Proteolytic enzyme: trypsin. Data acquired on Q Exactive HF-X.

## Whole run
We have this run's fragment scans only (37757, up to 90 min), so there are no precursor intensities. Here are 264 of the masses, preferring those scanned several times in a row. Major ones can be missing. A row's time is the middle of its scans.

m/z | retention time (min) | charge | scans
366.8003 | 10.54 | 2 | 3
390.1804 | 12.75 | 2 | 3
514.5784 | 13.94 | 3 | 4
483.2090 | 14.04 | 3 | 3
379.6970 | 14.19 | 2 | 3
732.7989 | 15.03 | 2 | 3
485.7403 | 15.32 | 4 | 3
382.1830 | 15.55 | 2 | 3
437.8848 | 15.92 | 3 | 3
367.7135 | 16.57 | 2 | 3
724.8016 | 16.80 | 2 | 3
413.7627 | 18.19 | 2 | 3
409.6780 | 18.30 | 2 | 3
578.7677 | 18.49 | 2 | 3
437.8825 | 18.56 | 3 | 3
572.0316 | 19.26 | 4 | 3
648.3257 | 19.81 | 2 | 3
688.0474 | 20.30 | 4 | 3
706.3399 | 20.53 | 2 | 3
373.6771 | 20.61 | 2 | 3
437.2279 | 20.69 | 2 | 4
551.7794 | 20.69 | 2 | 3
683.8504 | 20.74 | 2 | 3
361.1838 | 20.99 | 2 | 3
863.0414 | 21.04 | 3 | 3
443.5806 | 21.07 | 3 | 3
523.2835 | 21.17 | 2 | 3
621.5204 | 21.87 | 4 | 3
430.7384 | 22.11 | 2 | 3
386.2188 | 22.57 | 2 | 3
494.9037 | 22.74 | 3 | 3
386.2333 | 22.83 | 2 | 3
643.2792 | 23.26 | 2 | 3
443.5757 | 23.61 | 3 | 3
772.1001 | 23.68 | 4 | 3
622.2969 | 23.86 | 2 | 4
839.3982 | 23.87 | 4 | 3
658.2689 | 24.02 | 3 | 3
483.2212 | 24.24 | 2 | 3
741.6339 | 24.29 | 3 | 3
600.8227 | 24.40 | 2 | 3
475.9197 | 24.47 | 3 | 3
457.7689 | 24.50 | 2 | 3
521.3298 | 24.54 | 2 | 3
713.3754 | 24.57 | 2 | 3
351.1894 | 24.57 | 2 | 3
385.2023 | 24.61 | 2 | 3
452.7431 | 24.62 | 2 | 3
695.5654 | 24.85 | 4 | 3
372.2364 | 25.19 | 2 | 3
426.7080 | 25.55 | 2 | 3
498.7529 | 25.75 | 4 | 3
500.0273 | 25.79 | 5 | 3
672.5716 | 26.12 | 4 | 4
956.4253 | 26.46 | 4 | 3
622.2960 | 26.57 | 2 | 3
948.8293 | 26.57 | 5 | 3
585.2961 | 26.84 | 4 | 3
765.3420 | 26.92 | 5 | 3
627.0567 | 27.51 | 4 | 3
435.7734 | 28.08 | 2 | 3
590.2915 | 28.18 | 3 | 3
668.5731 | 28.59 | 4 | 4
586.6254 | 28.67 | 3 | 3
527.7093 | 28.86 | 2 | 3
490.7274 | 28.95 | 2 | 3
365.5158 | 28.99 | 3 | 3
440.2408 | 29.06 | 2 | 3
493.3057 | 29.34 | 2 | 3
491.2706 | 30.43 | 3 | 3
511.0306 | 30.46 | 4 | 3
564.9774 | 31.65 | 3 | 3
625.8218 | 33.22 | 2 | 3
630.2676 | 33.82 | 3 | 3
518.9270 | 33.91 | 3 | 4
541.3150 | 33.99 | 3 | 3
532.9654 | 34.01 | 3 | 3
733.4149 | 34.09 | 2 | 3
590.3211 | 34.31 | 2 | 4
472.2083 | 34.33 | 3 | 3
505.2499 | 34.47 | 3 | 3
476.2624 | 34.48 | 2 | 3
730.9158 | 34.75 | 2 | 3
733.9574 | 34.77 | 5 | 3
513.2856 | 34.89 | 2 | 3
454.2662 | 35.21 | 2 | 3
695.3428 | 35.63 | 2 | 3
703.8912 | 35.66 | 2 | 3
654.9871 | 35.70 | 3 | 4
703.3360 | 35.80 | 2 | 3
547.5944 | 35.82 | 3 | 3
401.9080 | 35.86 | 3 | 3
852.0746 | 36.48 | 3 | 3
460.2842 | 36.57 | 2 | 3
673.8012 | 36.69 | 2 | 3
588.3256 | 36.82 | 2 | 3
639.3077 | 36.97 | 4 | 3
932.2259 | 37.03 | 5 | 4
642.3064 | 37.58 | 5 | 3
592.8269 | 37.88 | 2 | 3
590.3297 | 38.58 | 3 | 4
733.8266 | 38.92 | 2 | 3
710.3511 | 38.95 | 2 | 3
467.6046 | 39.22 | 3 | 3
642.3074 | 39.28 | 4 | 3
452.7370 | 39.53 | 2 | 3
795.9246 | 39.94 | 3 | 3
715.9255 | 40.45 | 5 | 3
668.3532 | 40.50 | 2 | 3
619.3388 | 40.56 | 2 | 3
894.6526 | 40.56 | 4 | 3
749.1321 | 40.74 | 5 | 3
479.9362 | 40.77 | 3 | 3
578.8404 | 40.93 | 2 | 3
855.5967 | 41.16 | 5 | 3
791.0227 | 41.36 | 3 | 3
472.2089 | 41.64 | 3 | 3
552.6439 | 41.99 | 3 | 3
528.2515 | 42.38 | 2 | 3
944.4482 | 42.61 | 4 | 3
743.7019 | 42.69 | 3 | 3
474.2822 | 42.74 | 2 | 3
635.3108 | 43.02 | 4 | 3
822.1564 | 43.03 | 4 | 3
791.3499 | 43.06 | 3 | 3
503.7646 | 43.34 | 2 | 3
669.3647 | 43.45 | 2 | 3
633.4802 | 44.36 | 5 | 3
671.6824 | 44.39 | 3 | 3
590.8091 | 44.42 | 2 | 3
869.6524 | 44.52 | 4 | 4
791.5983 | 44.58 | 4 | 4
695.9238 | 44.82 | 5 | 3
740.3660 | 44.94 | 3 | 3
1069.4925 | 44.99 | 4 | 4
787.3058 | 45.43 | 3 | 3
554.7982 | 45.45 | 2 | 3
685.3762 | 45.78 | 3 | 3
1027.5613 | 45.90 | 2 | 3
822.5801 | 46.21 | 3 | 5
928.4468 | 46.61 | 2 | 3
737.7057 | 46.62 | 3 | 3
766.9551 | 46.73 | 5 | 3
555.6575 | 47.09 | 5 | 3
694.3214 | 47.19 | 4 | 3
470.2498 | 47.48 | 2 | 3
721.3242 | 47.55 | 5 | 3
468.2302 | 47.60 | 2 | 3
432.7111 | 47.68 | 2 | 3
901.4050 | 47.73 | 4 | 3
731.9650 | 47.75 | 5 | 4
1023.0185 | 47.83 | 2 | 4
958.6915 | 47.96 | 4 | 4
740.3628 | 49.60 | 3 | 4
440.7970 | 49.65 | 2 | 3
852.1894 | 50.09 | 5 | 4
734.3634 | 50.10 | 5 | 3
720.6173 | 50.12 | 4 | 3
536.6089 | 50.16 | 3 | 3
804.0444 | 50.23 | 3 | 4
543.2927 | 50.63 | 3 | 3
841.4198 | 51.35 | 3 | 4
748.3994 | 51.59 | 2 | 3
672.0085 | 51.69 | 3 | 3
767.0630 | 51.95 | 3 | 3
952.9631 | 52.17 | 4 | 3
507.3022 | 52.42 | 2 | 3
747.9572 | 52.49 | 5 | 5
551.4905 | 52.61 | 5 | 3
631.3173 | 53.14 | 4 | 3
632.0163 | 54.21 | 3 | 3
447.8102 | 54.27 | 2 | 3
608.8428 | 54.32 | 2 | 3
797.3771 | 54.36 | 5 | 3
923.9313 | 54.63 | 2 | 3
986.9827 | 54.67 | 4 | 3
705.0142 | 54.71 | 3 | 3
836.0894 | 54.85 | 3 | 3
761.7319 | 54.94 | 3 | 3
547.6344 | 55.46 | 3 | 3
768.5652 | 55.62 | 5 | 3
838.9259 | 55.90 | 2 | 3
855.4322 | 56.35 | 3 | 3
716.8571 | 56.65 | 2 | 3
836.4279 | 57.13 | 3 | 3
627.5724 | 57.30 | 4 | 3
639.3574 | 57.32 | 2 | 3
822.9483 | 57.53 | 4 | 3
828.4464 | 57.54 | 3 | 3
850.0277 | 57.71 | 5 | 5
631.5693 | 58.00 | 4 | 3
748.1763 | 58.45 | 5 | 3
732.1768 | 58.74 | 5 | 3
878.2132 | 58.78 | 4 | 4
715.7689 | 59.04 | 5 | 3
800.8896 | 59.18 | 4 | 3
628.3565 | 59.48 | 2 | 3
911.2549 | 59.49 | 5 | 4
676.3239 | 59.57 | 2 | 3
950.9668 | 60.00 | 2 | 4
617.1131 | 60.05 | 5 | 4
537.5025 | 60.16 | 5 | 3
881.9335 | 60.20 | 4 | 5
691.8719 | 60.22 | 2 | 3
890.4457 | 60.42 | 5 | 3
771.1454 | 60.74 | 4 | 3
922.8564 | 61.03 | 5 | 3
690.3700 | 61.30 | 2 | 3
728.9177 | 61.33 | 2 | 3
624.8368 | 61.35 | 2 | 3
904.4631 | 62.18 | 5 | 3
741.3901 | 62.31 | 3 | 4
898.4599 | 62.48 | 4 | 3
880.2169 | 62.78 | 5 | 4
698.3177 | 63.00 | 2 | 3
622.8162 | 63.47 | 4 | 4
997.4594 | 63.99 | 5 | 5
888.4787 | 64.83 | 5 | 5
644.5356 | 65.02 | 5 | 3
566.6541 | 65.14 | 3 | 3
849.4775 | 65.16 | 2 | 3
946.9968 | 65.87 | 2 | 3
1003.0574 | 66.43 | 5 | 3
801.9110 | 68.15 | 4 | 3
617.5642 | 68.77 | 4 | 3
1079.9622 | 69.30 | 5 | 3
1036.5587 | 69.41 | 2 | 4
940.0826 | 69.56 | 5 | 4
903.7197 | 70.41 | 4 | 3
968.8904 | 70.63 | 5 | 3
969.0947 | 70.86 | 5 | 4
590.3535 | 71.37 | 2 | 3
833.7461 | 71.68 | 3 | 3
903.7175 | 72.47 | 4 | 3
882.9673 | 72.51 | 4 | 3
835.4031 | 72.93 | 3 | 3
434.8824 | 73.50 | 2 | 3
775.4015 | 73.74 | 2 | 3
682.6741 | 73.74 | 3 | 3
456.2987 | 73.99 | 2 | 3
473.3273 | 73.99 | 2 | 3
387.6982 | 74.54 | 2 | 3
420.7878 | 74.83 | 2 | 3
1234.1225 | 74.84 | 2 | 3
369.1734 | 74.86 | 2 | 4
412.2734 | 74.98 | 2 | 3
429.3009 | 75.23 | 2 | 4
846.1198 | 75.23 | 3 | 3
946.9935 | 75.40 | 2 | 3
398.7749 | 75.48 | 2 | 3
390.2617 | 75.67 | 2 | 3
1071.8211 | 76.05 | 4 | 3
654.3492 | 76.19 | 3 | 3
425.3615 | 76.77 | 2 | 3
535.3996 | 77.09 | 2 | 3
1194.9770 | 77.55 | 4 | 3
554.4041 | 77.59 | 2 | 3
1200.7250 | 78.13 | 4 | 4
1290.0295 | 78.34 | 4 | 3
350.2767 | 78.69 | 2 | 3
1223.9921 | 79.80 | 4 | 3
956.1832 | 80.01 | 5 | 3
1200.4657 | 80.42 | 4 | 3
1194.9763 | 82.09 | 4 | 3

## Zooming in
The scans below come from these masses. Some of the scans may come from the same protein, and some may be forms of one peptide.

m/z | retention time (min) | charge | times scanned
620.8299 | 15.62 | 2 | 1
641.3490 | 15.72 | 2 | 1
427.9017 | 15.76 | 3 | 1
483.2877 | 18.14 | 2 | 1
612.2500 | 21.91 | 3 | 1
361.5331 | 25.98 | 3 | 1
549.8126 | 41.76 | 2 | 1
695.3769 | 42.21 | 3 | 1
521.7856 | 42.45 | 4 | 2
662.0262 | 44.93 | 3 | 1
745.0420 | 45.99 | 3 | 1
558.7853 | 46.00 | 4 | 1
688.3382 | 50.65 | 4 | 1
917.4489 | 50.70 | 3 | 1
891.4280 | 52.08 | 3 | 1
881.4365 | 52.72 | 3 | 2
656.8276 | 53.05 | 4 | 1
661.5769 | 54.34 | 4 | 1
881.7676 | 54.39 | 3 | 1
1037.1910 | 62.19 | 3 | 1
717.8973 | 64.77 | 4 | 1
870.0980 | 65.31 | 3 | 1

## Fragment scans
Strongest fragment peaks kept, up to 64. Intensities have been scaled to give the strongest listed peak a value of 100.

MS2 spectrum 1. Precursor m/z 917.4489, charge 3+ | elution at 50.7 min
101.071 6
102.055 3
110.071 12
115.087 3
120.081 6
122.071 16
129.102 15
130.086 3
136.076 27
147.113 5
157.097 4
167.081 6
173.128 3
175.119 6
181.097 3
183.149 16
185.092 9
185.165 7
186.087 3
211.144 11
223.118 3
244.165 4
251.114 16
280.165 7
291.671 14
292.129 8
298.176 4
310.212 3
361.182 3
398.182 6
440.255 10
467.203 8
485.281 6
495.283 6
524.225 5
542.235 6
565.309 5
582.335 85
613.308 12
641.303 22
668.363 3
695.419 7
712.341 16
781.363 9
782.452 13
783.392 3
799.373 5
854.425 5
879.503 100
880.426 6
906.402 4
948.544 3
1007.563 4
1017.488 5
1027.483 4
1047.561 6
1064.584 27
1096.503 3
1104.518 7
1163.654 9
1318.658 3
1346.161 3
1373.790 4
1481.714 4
Peaks accounted for: 147.113 y1; 668.363 y6; 783.392 y7; 854.425 y8; 1017.488 y9; 1104.518 y10; 1318.658 y12; 1481.714 y13; 292.129 b3; 129.102 y1-18; 130.086 y1-17; 101.071 a2; 102.055 immonium E; 110.071 immonium H; 136.076 immonium Y
Leading candidate: GAYQNDEIKHIYTLSYADLSASYK 90%

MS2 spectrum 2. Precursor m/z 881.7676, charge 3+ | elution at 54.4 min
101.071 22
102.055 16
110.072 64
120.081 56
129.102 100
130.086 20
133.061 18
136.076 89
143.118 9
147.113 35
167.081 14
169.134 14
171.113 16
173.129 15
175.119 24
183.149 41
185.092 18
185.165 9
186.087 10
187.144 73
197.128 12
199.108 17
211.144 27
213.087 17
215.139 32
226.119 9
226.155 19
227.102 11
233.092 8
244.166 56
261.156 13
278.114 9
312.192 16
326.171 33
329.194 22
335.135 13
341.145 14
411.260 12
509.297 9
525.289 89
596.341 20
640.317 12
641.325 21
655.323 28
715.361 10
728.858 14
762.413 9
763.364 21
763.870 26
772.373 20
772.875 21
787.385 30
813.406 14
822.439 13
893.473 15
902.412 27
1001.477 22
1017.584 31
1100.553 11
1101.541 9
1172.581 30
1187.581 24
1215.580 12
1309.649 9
Peaks accounted for: 175.119 y1; 525.289 y4; 640.317 y5; 787.385 y6; 902.412 y7; 1001.477 y8; 1100.553 y9; 1187.581 y10; 215.139 b2; 1172.581 b10; 1309.649 b11; 655.323 b11^2; 728.858 b12^2; 772.373 b13^2; 197.128 b2-18; 763.364 b13-18^2; 187.144 a2; 102.055 immonium E; 110.072 immonium H; 120.081 immonium F; 763.870 b13-18^2+i; 772.875 b13^2+i
Leading candidate: TILDDLRTEDHFSVVDFN[+0.9840]HNVR 98%

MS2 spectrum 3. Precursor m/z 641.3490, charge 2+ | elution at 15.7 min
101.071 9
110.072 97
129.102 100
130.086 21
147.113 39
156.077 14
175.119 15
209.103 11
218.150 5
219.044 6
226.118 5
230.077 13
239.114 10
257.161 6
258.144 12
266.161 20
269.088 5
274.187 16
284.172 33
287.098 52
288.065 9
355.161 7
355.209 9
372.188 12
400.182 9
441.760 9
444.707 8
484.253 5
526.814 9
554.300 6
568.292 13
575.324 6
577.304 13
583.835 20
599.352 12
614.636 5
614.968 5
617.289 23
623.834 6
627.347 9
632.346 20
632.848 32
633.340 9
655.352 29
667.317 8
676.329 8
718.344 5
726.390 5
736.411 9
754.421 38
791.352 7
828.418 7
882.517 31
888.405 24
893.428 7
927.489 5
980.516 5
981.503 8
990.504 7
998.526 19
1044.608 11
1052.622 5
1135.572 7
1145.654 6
Peaks accounted for: 147.113 y1; 284.172 y2; 355.209 y3; 655.352 y6; 754.421 y7; 882.517 y8; 441.760 y8^2; 1052.622 y10; 526.814 y10^2; 583.835 y11^2; 230.077 b2; 287.098 b3; 400.182 b4; 627.347 b6; 828.418 b8; 927.489 b9; 998.526 b10; 568.292 b11^2; 129.102 y1-18; 130.086 y1-17; 266.161 y2-18; 736.411 y7-18; 575.324 y11-17^2; 269.088 b3-18; 980.516 b10-18; 981.503 b10-17; 372.188 a4; 599.352 a6; 632.346 precursor-18^2; 209.103 int(AH); 110.072 immonium H
Leading candidate: DNGLKVSNVAHK 99%

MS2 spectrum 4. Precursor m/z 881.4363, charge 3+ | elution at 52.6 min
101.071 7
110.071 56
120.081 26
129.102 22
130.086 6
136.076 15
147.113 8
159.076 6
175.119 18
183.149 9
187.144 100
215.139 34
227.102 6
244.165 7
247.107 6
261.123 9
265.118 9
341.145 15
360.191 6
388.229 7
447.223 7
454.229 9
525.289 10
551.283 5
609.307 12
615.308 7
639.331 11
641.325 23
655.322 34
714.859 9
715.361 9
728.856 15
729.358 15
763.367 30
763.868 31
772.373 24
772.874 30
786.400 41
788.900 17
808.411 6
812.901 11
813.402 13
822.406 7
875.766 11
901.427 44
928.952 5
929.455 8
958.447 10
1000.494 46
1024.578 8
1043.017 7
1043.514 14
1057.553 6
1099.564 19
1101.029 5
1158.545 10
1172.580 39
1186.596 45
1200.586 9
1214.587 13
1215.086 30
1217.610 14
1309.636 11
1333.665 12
Relative to scan 2, this peptide measures about 0.99 Da lighter. The peaks in common include scan 2's b2, b10, b11, b11^2, b12^2, b13^2, y1 and y4. Moved by the same mass: that scan's y5 to 639.331, y6 to 786.400, y7 to 901.427, y8 to 1000.494, y9 to 1099.564.
Peaks accounted for: 175.119 y1; 388.229 y3; 525.289 y4; 639.331 y5; 786.400 y6; 901.427 y7; 1000.494 y8; 1099.564 y9; 1186.596 y10; 1333.665 y11; 1043.017 y17^2; 1214.587 y20^2; 215.139 b2; 1057.553 b9; 1172.580 b10; 1309.636 b11; 655.322 b11^2; 728.856 b12^2; 772.373 b13^2; 928.952 b16^2; 763.367 b13-18^2; 812.901 b14-18^2; 187.144 a2; 875.766 precursor-17^3; 110.071 immonium H; 120.081 immonium F; 729.358 b12^2+i; 763.868 b13-18^2+i; 772.874 b13^2+i; 813.402 b14-18^2+i; 929.455 b16^2+i; 1043.514 y17^2+i; 1215.086 y20^2+i
Leading candidate: TILDDLRTEDHFSVVDFNHNVR 99%

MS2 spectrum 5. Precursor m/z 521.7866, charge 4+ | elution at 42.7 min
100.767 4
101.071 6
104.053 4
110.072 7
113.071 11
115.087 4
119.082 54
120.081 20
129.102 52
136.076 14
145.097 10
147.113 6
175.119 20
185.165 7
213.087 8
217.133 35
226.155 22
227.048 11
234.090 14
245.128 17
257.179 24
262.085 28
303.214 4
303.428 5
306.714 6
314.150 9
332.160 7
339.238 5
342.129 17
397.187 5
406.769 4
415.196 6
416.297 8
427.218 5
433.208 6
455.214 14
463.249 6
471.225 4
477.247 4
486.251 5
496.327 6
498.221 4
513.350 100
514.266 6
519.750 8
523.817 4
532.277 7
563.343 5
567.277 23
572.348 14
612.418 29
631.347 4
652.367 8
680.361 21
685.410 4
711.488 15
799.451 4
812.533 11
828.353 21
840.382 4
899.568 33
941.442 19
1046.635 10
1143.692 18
Peaks accounted for: 175.119 y1; 303.214 y2; 416.297 y3; 513.350 y4; 257.179 y4^2; 612.418 y5; 306.714 y5^2; 711.488 y6; 812.533 y7; 406.769 y7^2; 899.568 y8; 1046.635 y9; 523.817 y9^2; 1143.692 y10; 572.348 y10^2; 799.451 y14^2; 262.085 b2; 828.353 b7; 941.442 b8; 471.225 b8^2; 519.750 b9^2; 496.327 y4-17; 563.343 y10-18^2; 234.090 a2; 213.087 int(PD); 217.133 int(PF-28); 226.155 int(PK); 245.128 int(PF); 314.150 int(PFS-18); 332.160 int(PFS); 339.238 int(PLK); 342.129 int(PDE); 433.208 int(PFST); 455.214 int(PDEL); 532.277 int(PFSTV); 567.277 int(PKPDE); 631.347 int(PFSTVV); 680.361 int(PKPDEL); 120.081 immonium F
Leading candidate: TC[+57.0215]PKPDELPFSTVVPLKR 99%

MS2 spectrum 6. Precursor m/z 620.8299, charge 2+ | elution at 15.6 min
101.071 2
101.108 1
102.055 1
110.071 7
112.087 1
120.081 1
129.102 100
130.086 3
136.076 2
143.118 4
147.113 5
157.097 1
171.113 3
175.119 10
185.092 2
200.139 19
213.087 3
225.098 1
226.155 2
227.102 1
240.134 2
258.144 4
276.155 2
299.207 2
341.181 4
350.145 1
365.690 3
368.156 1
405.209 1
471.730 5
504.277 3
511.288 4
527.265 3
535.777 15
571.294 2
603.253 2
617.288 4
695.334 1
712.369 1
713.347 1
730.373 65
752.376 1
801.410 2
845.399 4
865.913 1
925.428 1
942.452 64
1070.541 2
Peaks accounted for: 175.119 y1; 405.209 y3; 504.277 y4; 730.373 y6; 365.690 y6^2; 845.399 y7; 942.452 y8; 471.730 y8^2; 1070.541 y9; 535.777 y9^2; 571.294 y10^2; 171.113 b2; 299.207 b3; 511.288 b5; 712.369 y6-18; 713.347 y6-17; 925.428 y8-17; 527.265 y9-17^2; 143.118 a2; 185.092 int(PD-28); 200.139 int(AK); 213.087 int(PD); 226.155 int(KP); 227.102 int(PE); 341.181 int(KPD); 101.108 immonium K; 102.055 immonium E; 112.087 immonium R-17
Leading candidate: VAKPDPEVTER 99%

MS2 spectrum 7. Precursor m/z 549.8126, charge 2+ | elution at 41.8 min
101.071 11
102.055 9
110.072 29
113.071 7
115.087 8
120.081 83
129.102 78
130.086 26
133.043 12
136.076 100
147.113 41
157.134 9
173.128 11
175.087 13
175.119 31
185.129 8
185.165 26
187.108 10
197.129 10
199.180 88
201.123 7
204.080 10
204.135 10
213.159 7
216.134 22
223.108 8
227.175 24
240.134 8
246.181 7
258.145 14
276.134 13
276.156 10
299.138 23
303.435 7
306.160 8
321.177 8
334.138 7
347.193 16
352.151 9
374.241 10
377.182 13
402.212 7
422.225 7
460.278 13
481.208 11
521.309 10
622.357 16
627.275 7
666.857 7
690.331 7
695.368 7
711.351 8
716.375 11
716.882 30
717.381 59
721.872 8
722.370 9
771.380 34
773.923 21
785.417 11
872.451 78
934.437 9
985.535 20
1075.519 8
Peaks accounted for: 147.113 y1; 246.181 y2; 374.241 y3; 521.309 y4; 622.357 y5; 785.417 y6; 872.451 y7; 985.535 y8; 227.175 b2; 129.102 y1-18; 130.086 y1-17; 199.180 a2; 173.128 int(LS-28); 201.123 int(LS); 276.134 int(FQ); 334.138 int(SYT-18); 352.151 int(SYT); 377.182 int(TFQ); 101.071 immonium Q; 120.081 immonium F; 136.076 immonium Y
Leading candidate: ILSYTFQVK 99%

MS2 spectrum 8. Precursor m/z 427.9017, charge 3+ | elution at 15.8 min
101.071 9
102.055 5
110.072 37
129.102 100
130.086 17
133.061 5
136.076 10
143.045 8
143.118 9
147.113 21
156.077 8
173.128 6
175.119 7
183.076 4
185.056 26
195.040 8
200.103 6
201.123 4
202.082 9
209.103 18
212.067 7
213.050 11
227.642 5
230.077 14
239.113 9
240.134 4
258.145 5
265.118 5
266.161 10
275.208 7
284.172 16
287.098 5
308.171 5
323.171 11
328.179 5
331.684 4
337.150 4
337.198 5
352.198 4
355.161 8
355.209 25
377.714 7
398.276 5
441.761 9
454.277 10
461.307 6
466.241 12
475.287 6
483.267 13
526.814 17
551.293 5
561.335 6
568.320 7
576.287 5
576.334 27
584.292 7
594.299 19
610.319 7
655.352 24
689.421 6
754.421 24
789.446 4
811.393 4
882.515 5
The same neutral mass as scan 3, at another charge and at about the same time. The peaks in common include scan 3's y1, y2, y3, y6, y7, y8, y8^2 and y10^2.
Peaks accounted for: 147.113 y1; 284.172 y2; 355.209 y3; 454.277 y4; 227.642 y4^2; 568.320 y5; 655.352 y6; 328.179 y6^2; 754.421 y7; 377.714 y7^2; 882.515 y8; 441.761 y8^2; 526.814 y10^2; 230.077 b2; 287.098 b3; 129.102 y1-18; 130.086 y1-17; 266.161 y2-18; 337.198 y3-18; 551.293 y5-17; 212.067 b2-18; 213.050 b2-17; 610.319 b6-17; 811.393 b8-17; 202.082 a2; 209.103 int(AH); 308.171 int(VAH); 398.276 int(GLKV); 110.072 immonium H
Leading candidate: DNGLKVSNVAHK 99%

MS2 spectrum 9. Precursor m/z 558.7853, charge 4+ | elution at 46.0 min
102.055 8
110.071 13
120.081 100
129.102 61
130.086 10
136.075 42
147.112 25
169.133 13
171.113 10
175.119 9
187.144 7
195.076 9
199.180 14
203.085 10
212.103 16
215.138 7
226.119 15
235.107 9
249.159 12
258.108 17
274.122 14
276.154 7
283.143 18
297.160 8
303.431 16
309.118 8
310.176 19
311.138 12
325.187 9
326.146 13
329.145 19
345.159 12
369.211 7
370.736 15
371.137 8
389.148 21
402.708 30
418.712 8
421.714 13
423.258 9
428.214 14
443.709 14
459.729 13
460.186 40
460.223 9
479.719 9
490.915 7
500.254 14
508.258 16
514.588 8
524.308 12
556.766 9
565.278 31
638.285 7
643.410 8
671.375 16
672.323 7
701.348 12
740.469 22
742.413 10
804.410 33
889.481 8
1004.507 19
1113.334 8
Peaks accounted for: 147.112 y1; 310.176 y2; 423.258 y3; 524.308 y4; 671.375 y5; 742.413 y6; 889.481 y7; 1004.507 y8; 212.103 b2; 804.410 b7; 402.708 b7^2; 508.258 b9^2; 565.278 b10^2; 672.323 b12^2; 129.102 y1-18; 130.086 y1-17; 195.076 b2-17; 556.766 b10-17^2; 187.144 int(TL-28); 215.138 int(TL); 326.146 int(PNN); 329.145 int(NVD); 110.071 immonium H; 120.081 immonium F; 136.075 immonium Y
Leading candidate: NPHRDLAPNNVDFAFTLYK 99%

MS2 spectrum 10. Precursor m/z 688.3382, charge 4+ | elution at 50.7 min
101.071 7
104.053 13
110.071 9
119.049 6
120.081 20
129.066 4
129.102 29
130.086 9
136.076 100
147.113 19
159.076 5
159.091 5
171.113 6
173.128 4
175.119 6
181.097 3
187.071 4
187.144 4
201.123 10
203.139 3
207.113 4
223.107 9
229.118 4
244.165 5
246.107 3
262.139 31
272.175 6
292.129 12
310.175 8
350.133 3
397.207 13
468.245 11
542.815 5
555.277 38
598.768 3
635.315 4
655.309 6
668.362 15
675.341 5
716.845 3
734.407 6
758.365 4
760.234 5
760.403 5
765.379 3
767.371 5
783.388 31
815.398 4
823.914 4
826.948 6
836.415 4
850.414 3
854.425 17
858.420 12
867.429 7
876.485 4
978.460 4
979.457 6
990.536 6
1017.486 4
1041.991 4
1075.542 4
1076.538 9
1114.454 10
Same neutral mass as scan 1, at another charge and at about the same time. The peaks in common include scan 1's b3, y1, y6, y7, y8 and y9.
Peaks accounted for: 147.113 y1; 310.175 y2; 397.207 y3; 468.245 y4; 555.277 y5; 668.362 y6; 783.388 y7; 854.425 y8; 1017.486 y9; 129.066 b2; 292.129 b3; 635.315 b11^2; 716.845 b12^2; 767.371 b13^2; 823.914 b14^2; 867.429 b15^2; 1041.991 b18^2; 129.102 y1-18; 130.086 y1-17; 765.379 y7-18; 836.415 y8-18; 758.365 b13-18^2; 815.398 b14-17^2; 858.420 b15-18^2; 101.071 a2; 159.076 int(SA); 173.128 int(LS-28); 187.071 int(AD); 201.123 int(LS); 229.118 int(DL); 246.107 int(SAS); 350.133 int(YAD); 110.071 immonium H; 136.076 immonium Y
Leading candidate: GAYQNDEIKHIYTLSYADLSASYK 99%

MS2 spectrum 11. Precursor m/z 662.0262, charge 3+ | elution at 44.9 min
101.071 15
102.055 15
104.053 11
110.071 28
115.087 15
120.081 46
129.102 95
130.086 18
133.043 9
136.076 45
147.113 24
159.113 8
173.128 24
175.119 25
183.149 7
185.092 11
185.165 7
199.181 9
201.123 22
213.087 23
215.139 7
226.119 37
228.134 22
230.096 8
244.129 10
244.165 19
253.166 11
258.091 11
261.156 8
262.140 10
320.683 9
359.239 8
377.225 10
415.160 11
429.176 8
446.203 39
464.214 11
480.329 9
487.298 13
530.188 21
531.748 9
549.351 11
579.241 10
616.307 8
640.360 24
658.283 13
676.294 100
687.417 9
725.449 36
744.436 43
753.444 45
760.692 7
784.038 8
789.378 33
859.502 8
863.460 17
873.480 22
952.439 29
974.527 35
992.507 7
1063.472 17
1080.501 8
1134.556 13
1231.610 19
Peaks accounted for: 175.119 y1; 359.239 y3; 487.298 y4; 687.417 y6; 744.436 y7; 873.480 y8; 974.527 y9; 1134.556 y10; 1231.610 y11; 616.307 y11^2; 480.329 b4; 640.360 b5; 320.683 b5^2; 753.444 b6; 377.225 b6^2; 253.166 b2-17; 992.507 b8-18; 725.449 a6; 101.071 immonium Q; 102.055 immonium E; 133.043 immonium C(cam)
Leading candidate: IRPIC[+57.0215]LPC[+57.0215]TEGSIQALR 90%

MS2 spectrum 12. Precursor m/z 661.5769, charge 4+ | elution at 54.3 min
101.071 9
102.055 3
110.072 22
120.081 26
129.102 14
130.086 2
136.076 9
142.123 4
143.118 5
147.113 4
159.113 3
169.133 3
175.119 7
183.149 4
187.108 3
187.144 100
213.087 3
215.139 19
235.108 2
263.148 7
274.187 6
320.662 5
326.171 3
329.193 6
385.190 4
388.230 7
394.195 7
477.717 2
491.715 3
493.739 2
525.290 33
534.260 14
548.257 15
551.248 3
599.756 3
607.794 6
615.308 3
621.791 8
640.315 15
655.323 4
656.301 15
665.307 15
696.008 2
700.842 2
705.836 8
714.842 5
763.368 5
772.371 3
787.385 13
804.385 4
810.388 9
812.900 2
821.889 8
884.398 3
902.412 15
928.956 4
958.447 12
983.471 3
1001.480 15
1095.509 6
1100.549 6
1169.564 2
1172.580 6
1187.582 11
Same neutral mass as scan 2, at another charge and at about the same time. Shared peaks include scan 2's y1, y4, y5, y6, y7, y8, y9 and y10.
Peaks accounted for: 175.119 y1; 274.187 y2; 388.230 y3; 525.290 y4; 263.148 y4^2; 640.315 y5; 320.662 y5^2; 787.385 y6; 394.195 y6^2; 902.412 y7; 1001.480 y8; 1100.549 y9; 1187.582 y10; 696.008 y17^3; 810.388 y20^3; 215.139 b2; 1172.580 b10; 655.323 b11^2; 772.371 b13^2; 928.956 b16^2; 884.398 y7-18; 983.471 y8-18; 1169.564 y10-18; 763.368 b13-18^2; 812.900 b14-18^2; 187.144 a2; 159.113 int(SV-28); 187.108 int(SV); 235.108 int(FS); 102.055 immonium E; 110.072 immonium H; 120.081 immonium F
Leading candidate: TILDDLRTEDHFSVVDFN[+0.9840]HNVR 99%

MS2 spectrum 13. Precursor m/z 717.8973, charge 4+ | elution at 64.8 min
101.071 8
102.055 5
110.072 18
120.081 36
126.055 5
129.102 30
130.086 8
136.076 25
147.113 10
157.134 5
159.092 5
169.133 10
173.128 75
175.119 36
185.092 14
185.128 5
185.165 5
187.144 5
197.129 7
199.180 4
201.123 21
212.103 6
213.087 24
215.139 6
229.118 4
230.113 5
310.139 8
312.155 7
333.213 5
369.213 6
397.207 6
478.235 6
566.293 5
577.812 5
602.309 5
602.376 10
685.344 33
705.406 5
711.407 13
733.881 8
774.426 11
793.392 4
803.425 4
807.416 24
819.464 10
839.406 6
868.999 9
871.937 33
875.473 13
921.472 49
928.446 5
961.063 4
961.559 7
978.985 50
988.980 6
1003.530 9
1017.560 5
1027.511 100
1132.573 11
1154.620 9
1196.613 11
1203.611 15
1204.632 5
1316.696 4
Peaks accounted for: 175.119 y1; 602.376 y4; 774.426 y6; 875.473 y7; 1003.530 y8; 1132.573 y9; 1203.611 y10; 602.309 y10^2; 1316.696 y11; 201.123 b2; 173.128 a2; 101.071 immonium Q; 102.055 immonium E; 110.072 immonium H; 159.092 immonium W
Leading candidate: SITTALDHKVSALLTLAEQTGDWKLR picked at isotope +1 90%

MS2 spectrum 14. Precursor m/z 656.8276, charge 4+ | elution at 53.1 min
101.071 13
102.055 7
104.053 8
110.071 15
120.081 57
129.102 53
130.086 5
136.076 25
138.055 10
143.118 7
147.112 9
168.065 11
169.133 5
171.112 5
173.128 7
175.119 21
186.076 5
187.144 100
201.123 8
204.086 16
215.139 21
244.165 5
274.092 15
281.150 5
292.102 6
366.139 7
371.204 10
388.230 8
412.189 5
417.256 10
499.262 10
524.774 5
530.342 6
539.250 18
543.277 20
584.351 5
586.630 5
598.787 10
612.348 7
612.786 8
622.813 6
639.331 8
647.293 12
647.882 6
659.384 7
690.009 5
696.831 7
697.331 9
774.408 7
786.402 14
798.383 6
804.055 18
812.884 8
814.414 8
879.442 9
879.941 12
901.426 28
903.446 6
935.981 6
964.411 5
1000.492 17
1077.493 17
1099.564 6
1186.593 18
Peaks accounted for: 175.119 y1; 388.230 y3; 639.331 y5; 786.402 y6; 901.426 y7; 1000.492 y8; 1099.564 y9; 1186.593 y10; 804.055 y20^3; 215.139 b2; 371.204 y3-17; 187.144 a2; 102.055 immonium E; 110.071 immonium H; 120.081 immonium F
Leading candidate: TILD[-18.0106]DLRTEDHFSVVDFNHNVR 10% or TILDD[-18.0106]LRTEDHFSVVDFNHNVR 10% or TILDDLRTED[-18.0106]HFSVVDFNHNVR 10% or TILDDLRT[-18.0106]EDHFSVVDFNHNVR 5%
The doubt is over which residue is modified.

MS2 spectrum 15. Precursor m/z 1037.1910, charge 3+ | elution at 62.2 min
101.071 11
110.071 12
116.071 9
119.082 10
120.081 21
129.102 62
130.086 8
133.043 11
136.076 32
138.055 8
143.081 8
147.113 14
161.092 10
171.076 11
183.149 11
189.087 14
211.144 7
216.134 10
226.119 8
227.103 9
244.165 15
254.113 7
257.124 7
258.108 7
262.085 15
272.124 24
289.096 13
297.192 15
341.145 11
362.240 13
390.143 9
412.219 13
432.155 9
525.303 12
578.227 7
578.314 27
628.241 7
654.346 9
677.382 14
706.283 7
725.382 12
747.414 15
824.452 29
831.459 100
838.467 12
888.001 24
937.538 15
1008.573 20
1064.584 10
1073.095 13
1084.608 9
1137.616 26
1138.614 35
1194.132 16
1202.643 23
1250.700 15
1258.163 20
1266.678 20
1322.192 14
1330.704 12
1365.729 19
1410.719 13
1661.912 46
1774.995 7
Peaks accounted for: 147.113 y1; 362.240 y3; 578.314 y5; 677.382 y6; 824.452 y7; 937.538 y8; 1008.573 y9; 1137.616 y10; 1250.700 y11; 1365.729 y12; 747.414 y13^2; 1661.912 y15; 831.459 y15^2; 1774.995 y16; 888.001 y16^2; 1073.095 y19^2; 1138.614 y20^2; 1202.643 y21^2; 1266.678 y22^2; 1330.704 y23^2; 1410.719 y24^2; 189.087 b2; 578.227 b5; 706.283 b6; 129.102 y1-18; 130.086 y1-17; 1064.584 y19-17^2; 1194.132 y21-17^2; 1258.163 y22-17^2; 1322.192 y23-17^2; 171.076 b2-18; 272.124 b3-18; 432.155 b4-18; 161.092 a2; 183.149 int(LP-28); 211.144 int(LP); 216.134 int(SK); 257.124 int(QQ); 258.108 int(QE); 262.085 int(TC[+57.0215]); 289.096 int(C[+57.0215]Q); 297.192 int(PAK); 390.143 int(TC[+57.0215]Q); 412.219 int(PAKD); 525.303 int(PAKDI); 654.346 int(PAKDIE); 101.071 immonium Q; 120.081 immonium F; 133.043 immonium C(cam)
Leading candidate: STTC[+57.0215]QQQMQELLPAKDIEALFVSESKK 99%

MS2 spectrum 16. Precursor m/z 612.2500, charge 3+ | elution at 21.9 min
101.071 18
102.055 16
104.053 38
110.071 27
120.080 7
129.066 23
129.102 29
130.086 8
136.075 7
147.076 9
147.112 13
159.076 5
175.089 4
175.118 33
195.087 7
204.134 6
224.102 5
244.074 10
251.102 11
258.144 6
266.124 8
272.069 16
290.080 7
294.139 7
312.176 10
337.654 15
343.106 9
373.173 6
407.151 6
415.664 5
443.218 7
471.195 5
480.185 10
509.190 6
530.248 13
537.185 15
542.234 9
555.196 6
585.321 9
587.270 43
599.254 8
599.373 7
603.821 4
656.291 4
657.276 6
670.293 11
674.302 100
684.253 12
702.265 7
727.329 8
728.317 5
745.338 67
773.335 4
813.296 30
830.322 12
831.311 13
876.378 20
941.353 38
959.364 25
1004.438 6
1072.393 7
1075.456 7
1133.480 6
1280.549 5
Peaks accounted for: 175.118 y1; 312.176 y2; 443.218 y3; 530.248 y4; 587.270 y5; 294.139 y5^2; 674.302 y6; 337.654 y6^2; 745.338 y7; 373.173 y7^2; 876.378 y8; 1004.438 y9; 1133.480 y10; 1280.549 y11; 773.335 y14^2; 290.080 b2; 555.196 b5; 702.265 b6; 831.311 b7; 959.364 b8; 480.185 b8^2; 656.291 y6-18; 657.276 y6-17; 727.329 y7-18; 728.317 y7-17; 272.069 b2-18; 343.106 b3-18; 537.185 b5-18; 684.253 b6-18; 813.296 b7-18; 407.151 b7-18^2; 941.353 b8-18; 1072.393 b9-18; 102.055 a1; 129.066 int(AG); 159.076 int(AS); 195.087 int(GH); 266.124 int(AGH); 471.195 int(GHFE); 542.234 int(HFEQ); 101.071 immonium Q; 104.053 immonium M; 110.071 immonium H; 120.080 immonium F
Leading candidate: EC[+57.0215]AGHFEQMASGSMHR 99%

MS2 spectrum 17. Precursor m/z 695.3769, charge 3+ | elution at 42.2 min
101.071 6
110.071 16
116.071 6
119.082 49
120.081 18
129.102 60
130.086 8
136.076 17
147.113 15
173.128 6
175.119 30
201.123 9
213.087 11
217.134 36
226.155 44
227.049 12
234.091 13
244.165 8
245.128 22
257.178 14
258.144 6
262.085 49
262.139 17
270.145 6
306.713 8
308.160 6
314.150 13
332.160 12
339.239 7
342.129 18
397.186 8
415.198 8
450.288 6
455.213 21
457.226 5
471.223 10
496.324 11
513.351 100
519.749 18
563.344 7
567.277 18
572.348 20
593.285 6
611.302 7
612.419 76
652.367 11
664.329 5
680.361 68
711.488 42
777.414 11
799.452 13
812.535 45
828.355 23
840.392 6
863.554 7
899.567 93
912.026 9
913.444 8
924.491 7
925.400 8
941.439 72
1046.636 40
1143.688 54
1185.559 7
Same neutral mass as scan 5, at another charge and at about the same time. Shared peaks include scan 5's y5^2, y6, y7, y8, y9, y10, y10^2 and y14^2.
Peaks accounted for: 175.119 y1; 513.351 y4; 257.178 y4^2; 612.419 y5; 306.713 y5^2; 711.488 y6; 812.535 y7; 899.567 y8; 450.288 y8^2; 1046.636 y9; 1143.688 y10; 572.348 y10^2; 799.452 y14^2; 912.026 y16^2; 262.085 b2; 828.355 b7; 941.439 b8; 471.223 b8^2; 519.749 b9^2; 1185.559 b10; 593.285 b10^2; 496.324 y4-17; 563.344 y10-18^2; 234.091 a2; 913.444 a8; 173.128 int(TV-28); 201.123 int(TV); 213.087 int(PD); 217.134 int(PF-28); 226.155 int(PK); 245.128 int(PF); 314.150 int(PFS-18); 332.160 int(PFS); 339.239 int(PLK); 342.129 int(PDE); 455.213 int(PDEL); 567.277 int(PKPDE); 680.361 int(PKPDEL); 120.081 immonium F
Leading candidate: TC[+57.0215]PKPDELPFSTVVPLKR 99%

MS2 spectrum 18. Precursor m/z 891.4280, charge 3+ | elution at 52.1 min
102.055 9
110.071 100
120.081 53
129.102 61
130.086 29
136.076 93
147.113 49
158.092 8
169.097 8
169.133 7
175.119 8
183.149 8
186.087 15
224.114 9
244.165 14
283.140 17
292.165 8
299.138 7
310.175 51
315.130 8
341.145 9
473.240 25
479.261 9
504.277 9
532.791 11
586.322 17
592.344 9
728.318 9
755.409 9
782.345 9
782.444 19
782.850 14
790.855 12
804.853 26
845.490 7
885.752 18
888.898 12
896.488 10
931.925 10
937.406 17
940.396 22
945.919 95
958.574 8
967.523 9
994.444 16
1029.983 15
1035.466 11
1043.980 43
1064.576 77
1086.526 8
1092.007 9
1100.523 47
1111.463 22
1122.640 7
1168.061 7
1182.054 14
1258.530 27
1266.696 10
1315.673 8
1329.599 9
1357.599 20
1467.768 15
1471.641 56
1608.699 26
Peaks accounted for: 147.113 y1; 310.175 y2; 473.240 y3; 586.322 y4; 782.444 y6; 896.488 y7; 967.523 y8; 1064.576 y9; 532.791 y9^2; 1315.673 y11; 728.318 b6; 940.396 b8; 1111.463 b10; 1258.530 b11; 1357.599 b12; 1471.641 b13; 1608.699 b14; 804.853 b14^2; 888.898 b16^2; 945.919 b17^2; 994.444 b18^2; 1043.980 b19^2; 1100.523 b20^2; 1182.054 b21^2; 129.102 y1-18; 130.086 y1-17; 292.165 y2-18; 937.406 b17-17^2; 1035.466 b19-17^2; 1092.007 b20-17^2; 1329.599 a12; 885.752 precursor-17^3; 158.092 int(AN-28); 169.097 int(PA); 186.087 int(AN); 283.140 int(PAN); 479.261 int(PANPV); 592.344 int(PANPVL); 110.071 immonium H; 120.081 immonium F; 136.076 immonium Y
Leading candidate: C[+39.9949]PFPSRPDNGFVNHPANPVLYYK 65%

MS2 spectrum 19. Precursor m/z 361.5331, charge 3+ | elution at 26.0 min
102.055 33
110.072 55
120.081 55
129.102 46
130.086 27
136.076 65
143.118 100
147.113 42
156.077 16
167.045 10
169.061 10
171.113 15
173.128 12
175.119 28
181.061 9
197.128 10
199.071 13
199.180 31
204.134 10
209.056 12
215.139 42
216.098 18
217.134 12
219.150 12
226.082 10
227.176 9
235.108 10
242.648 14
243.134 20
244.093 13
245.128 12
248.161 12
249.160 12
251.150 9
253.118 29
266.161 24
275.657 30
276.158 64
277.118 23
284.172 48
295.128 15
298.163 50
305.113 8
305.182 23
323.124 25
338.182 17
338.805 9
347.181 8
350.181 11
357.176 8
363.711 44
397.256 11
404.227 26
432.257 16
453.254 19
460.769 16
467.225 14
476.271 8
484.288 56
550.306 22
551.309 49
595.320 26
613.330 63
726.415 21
Peaks accounted for: 147.113 y1; 284.172 y2; 397.256 y3; 484.288 y4; 242.648 y4^2; 613.330 y5; 726.415 y6; 363.711 y6^2; 244.093 b2; 357.176 b3; 129.102 y1-18; 130.086 y1-17; 266.161 y2-18; 595.320 y5-18; 298.163 y5-18^2; 226.082 b2-18; 216.098 a2; 338.182 int(SLH); 467.225 int(ESLH); 102.055 immonium E; 110.072 immonium H
Leading candidate: NELLESLHK 99%

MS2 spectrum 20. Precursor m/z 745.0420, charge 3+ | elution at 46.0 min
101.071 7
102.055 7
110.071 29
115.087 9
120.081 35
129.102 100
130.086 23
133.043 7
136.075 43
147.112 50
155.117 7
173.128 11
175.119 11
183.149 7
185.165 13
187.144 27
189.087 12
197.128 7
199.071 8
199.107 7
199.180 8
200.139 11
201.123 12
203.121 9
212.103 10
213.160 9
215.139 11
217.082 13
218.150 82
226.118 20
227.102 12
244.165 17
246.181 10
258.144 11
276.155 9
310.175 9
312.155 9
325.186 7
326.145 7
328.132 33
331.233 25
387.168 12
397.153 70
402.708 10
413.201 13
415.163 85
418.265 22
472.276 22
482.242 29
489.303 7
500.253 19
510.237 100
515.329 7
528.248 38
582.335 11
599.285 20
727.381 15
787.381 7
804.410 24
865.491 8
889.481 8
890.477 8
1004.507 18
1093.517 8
Peaks accounted for: 147.112 y1; 310.175 y2; 889.481 y7; 1004.507 y8; 212.103 b2; 804.410 b7; 402.708 b7^2; 129.102 y1-18; 130.086 y1-17; 787.381 b7-17; 326.145 int(PNN); 110.071 immonium H; 120.081 immonium F; 136.075 immonium Y; 890.477 y7+i
Leading candidate: NPHRDLAPNNVDFAFTLYK picked at isotope +1 35% or NPHRDLAPN[+0.9840]NVDFAFTLYK 25% or NPHRDLAPNN[+0.9840]VDFAFTLYK 25%
A deamidated peptide is hard to tell from a heavier isotope of the unmodified one.

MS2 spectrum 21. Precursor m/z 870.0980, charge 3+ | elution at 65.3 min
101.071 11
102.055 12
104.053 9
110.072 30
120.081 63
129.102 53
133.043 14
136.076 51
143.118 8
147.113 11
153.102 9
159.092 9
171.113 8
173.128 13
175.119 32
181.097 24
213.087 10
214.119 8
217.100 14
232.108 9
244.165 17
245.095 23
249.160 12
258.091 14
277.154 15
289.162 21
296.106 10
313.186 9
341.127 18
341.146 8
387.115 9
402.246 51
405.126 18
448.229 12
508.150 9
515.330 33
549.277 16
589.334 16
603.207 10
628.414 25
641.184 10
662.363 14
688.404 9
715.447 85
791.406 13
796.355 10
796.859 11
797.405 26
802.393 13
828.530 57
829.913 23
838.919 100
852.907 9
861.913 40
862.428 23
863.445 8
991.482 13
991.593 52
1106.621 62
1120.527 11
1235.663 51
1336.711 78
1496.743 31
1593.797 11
Peaks accounted for: 175.119 y1; 448.229 y3; 549.277 y4; 662.363 y5; 791.406 y6; 991.482 y8; 1120.527 y9; 796.355 y14^2; 277.154 b2; 589.334 b6; 688.404 b7; 249.160 a2; 102.055 immonium E; 104.053 immonium M; 136.076 immonium Y; 159.092 immonium W; 796.859 y14^2+i
Leading candidate: LYVAAAVIESPGGEMEEAELTSWR 90%
Likely also present: M[+15.9949]PC[+57.0215]TEDYLSLILNR (2+), giving 245.095 b2; 289.162 y2; 402.246 y3; 405.126 b3; 515.330 y4; 628.414 y5; 715.447 y6; 828.530 y7; 991.593 y8; 1106.621 y9; 1235.663 y10; 1336.711 y11; 1496.743 y12; 1593.797 y13

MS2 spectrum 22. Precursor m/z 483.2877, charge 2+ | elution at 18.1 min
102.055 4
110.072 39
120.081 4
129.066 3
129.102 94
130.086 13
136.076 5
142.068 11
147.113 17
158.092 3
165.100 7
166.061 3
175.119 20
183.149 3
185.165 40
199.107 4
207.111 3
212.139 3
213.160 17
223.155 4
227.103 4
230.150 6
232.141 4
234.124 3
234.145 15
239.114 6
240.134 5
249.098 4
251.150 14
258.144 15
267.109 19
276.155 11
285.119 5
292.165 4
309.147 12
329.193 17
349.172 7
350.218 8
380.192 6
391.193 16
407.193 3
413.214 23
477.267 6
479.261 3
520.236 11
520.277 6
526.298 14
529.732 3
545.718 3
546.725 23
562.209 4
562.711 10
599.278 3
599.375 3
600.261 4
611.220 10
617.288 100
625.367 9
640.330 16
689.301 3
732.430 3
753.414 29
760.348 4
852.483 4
Peaks accounted for: 147.113 y1; 234.145 y2; 349.172 y3; 477.267 y4; 640.330 y5; 753.414 y6; 852.483 y7; 213.160 b2; 732.430 b6; 129.102 y1-18; 130.086 y1-17; 185.165 a2; 407.193 int(YKD); 520.277 int(IYKD); 136.076 immonium Y
Leading candidate: LVIYKDSK 99%

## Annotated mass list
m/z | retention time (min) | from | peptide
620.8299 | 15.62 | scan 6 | VAKPDPEVTER
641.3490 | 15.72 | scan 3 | DNGLKVSNVAHK
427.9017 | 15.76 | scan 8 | DNGLKVSNVAHK
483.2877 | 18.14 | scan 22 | LVIYKDSK
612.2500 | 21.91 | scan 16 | EC[+57.0215]AGHFEQMASGSMHR
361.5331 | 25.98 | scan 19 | NELLESLHK
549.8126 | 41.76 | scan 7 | ILSYTFQVK
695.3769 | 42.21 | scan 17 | TC[+57.0215]PKPDELPFSTVVPLKR
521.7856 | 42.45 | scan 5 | TC[+57.0215]PKPDELPFSTVVPLKR
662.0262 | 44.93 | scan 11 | IRPIC[+57.0215]LPC[+57.0215]TEGSIQALR
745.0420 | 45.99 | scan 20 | NPHRDLAPNNVDFAFTLYK picked at isotope +1 (uncertain)
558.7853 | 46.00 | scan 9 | NPHRDLAPNNVDFAFTLYK
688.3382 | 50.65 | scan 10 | GAYQNDEIKHIYTLSYADLSASYK
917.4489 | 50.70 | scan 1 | GAYQNDEIKHIYTLSYADLSASYK
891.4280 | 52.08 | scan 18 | C[+39.9949]PFPSRPDNGFVNHPANPVLYYK (uncertain)
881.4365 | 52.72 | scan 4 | TILDDLRTEDHFSVVDFNHNVR
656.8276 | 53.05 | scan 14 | TILD[-18.0106]DLRTEDHFSVVDFNHNVR (only a guess)
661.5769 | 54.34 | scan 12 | TILDDLRTEDHFSVVDFN[+0.9840]HNVR
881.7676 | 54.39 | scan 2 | TILDDLRTEDHFSVVDFN[+0.9840]HNVR
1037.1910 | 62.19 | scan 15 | STTC[+57.0215]QQQMQELLPAKDIEALFVSESKK
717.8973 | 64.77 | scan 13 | SITTALDHKVSALLTLAEQTGDWKLR picked at isotope +1
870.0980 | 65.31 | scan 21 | LYVAAAVIESPGGEMEEAELTSWR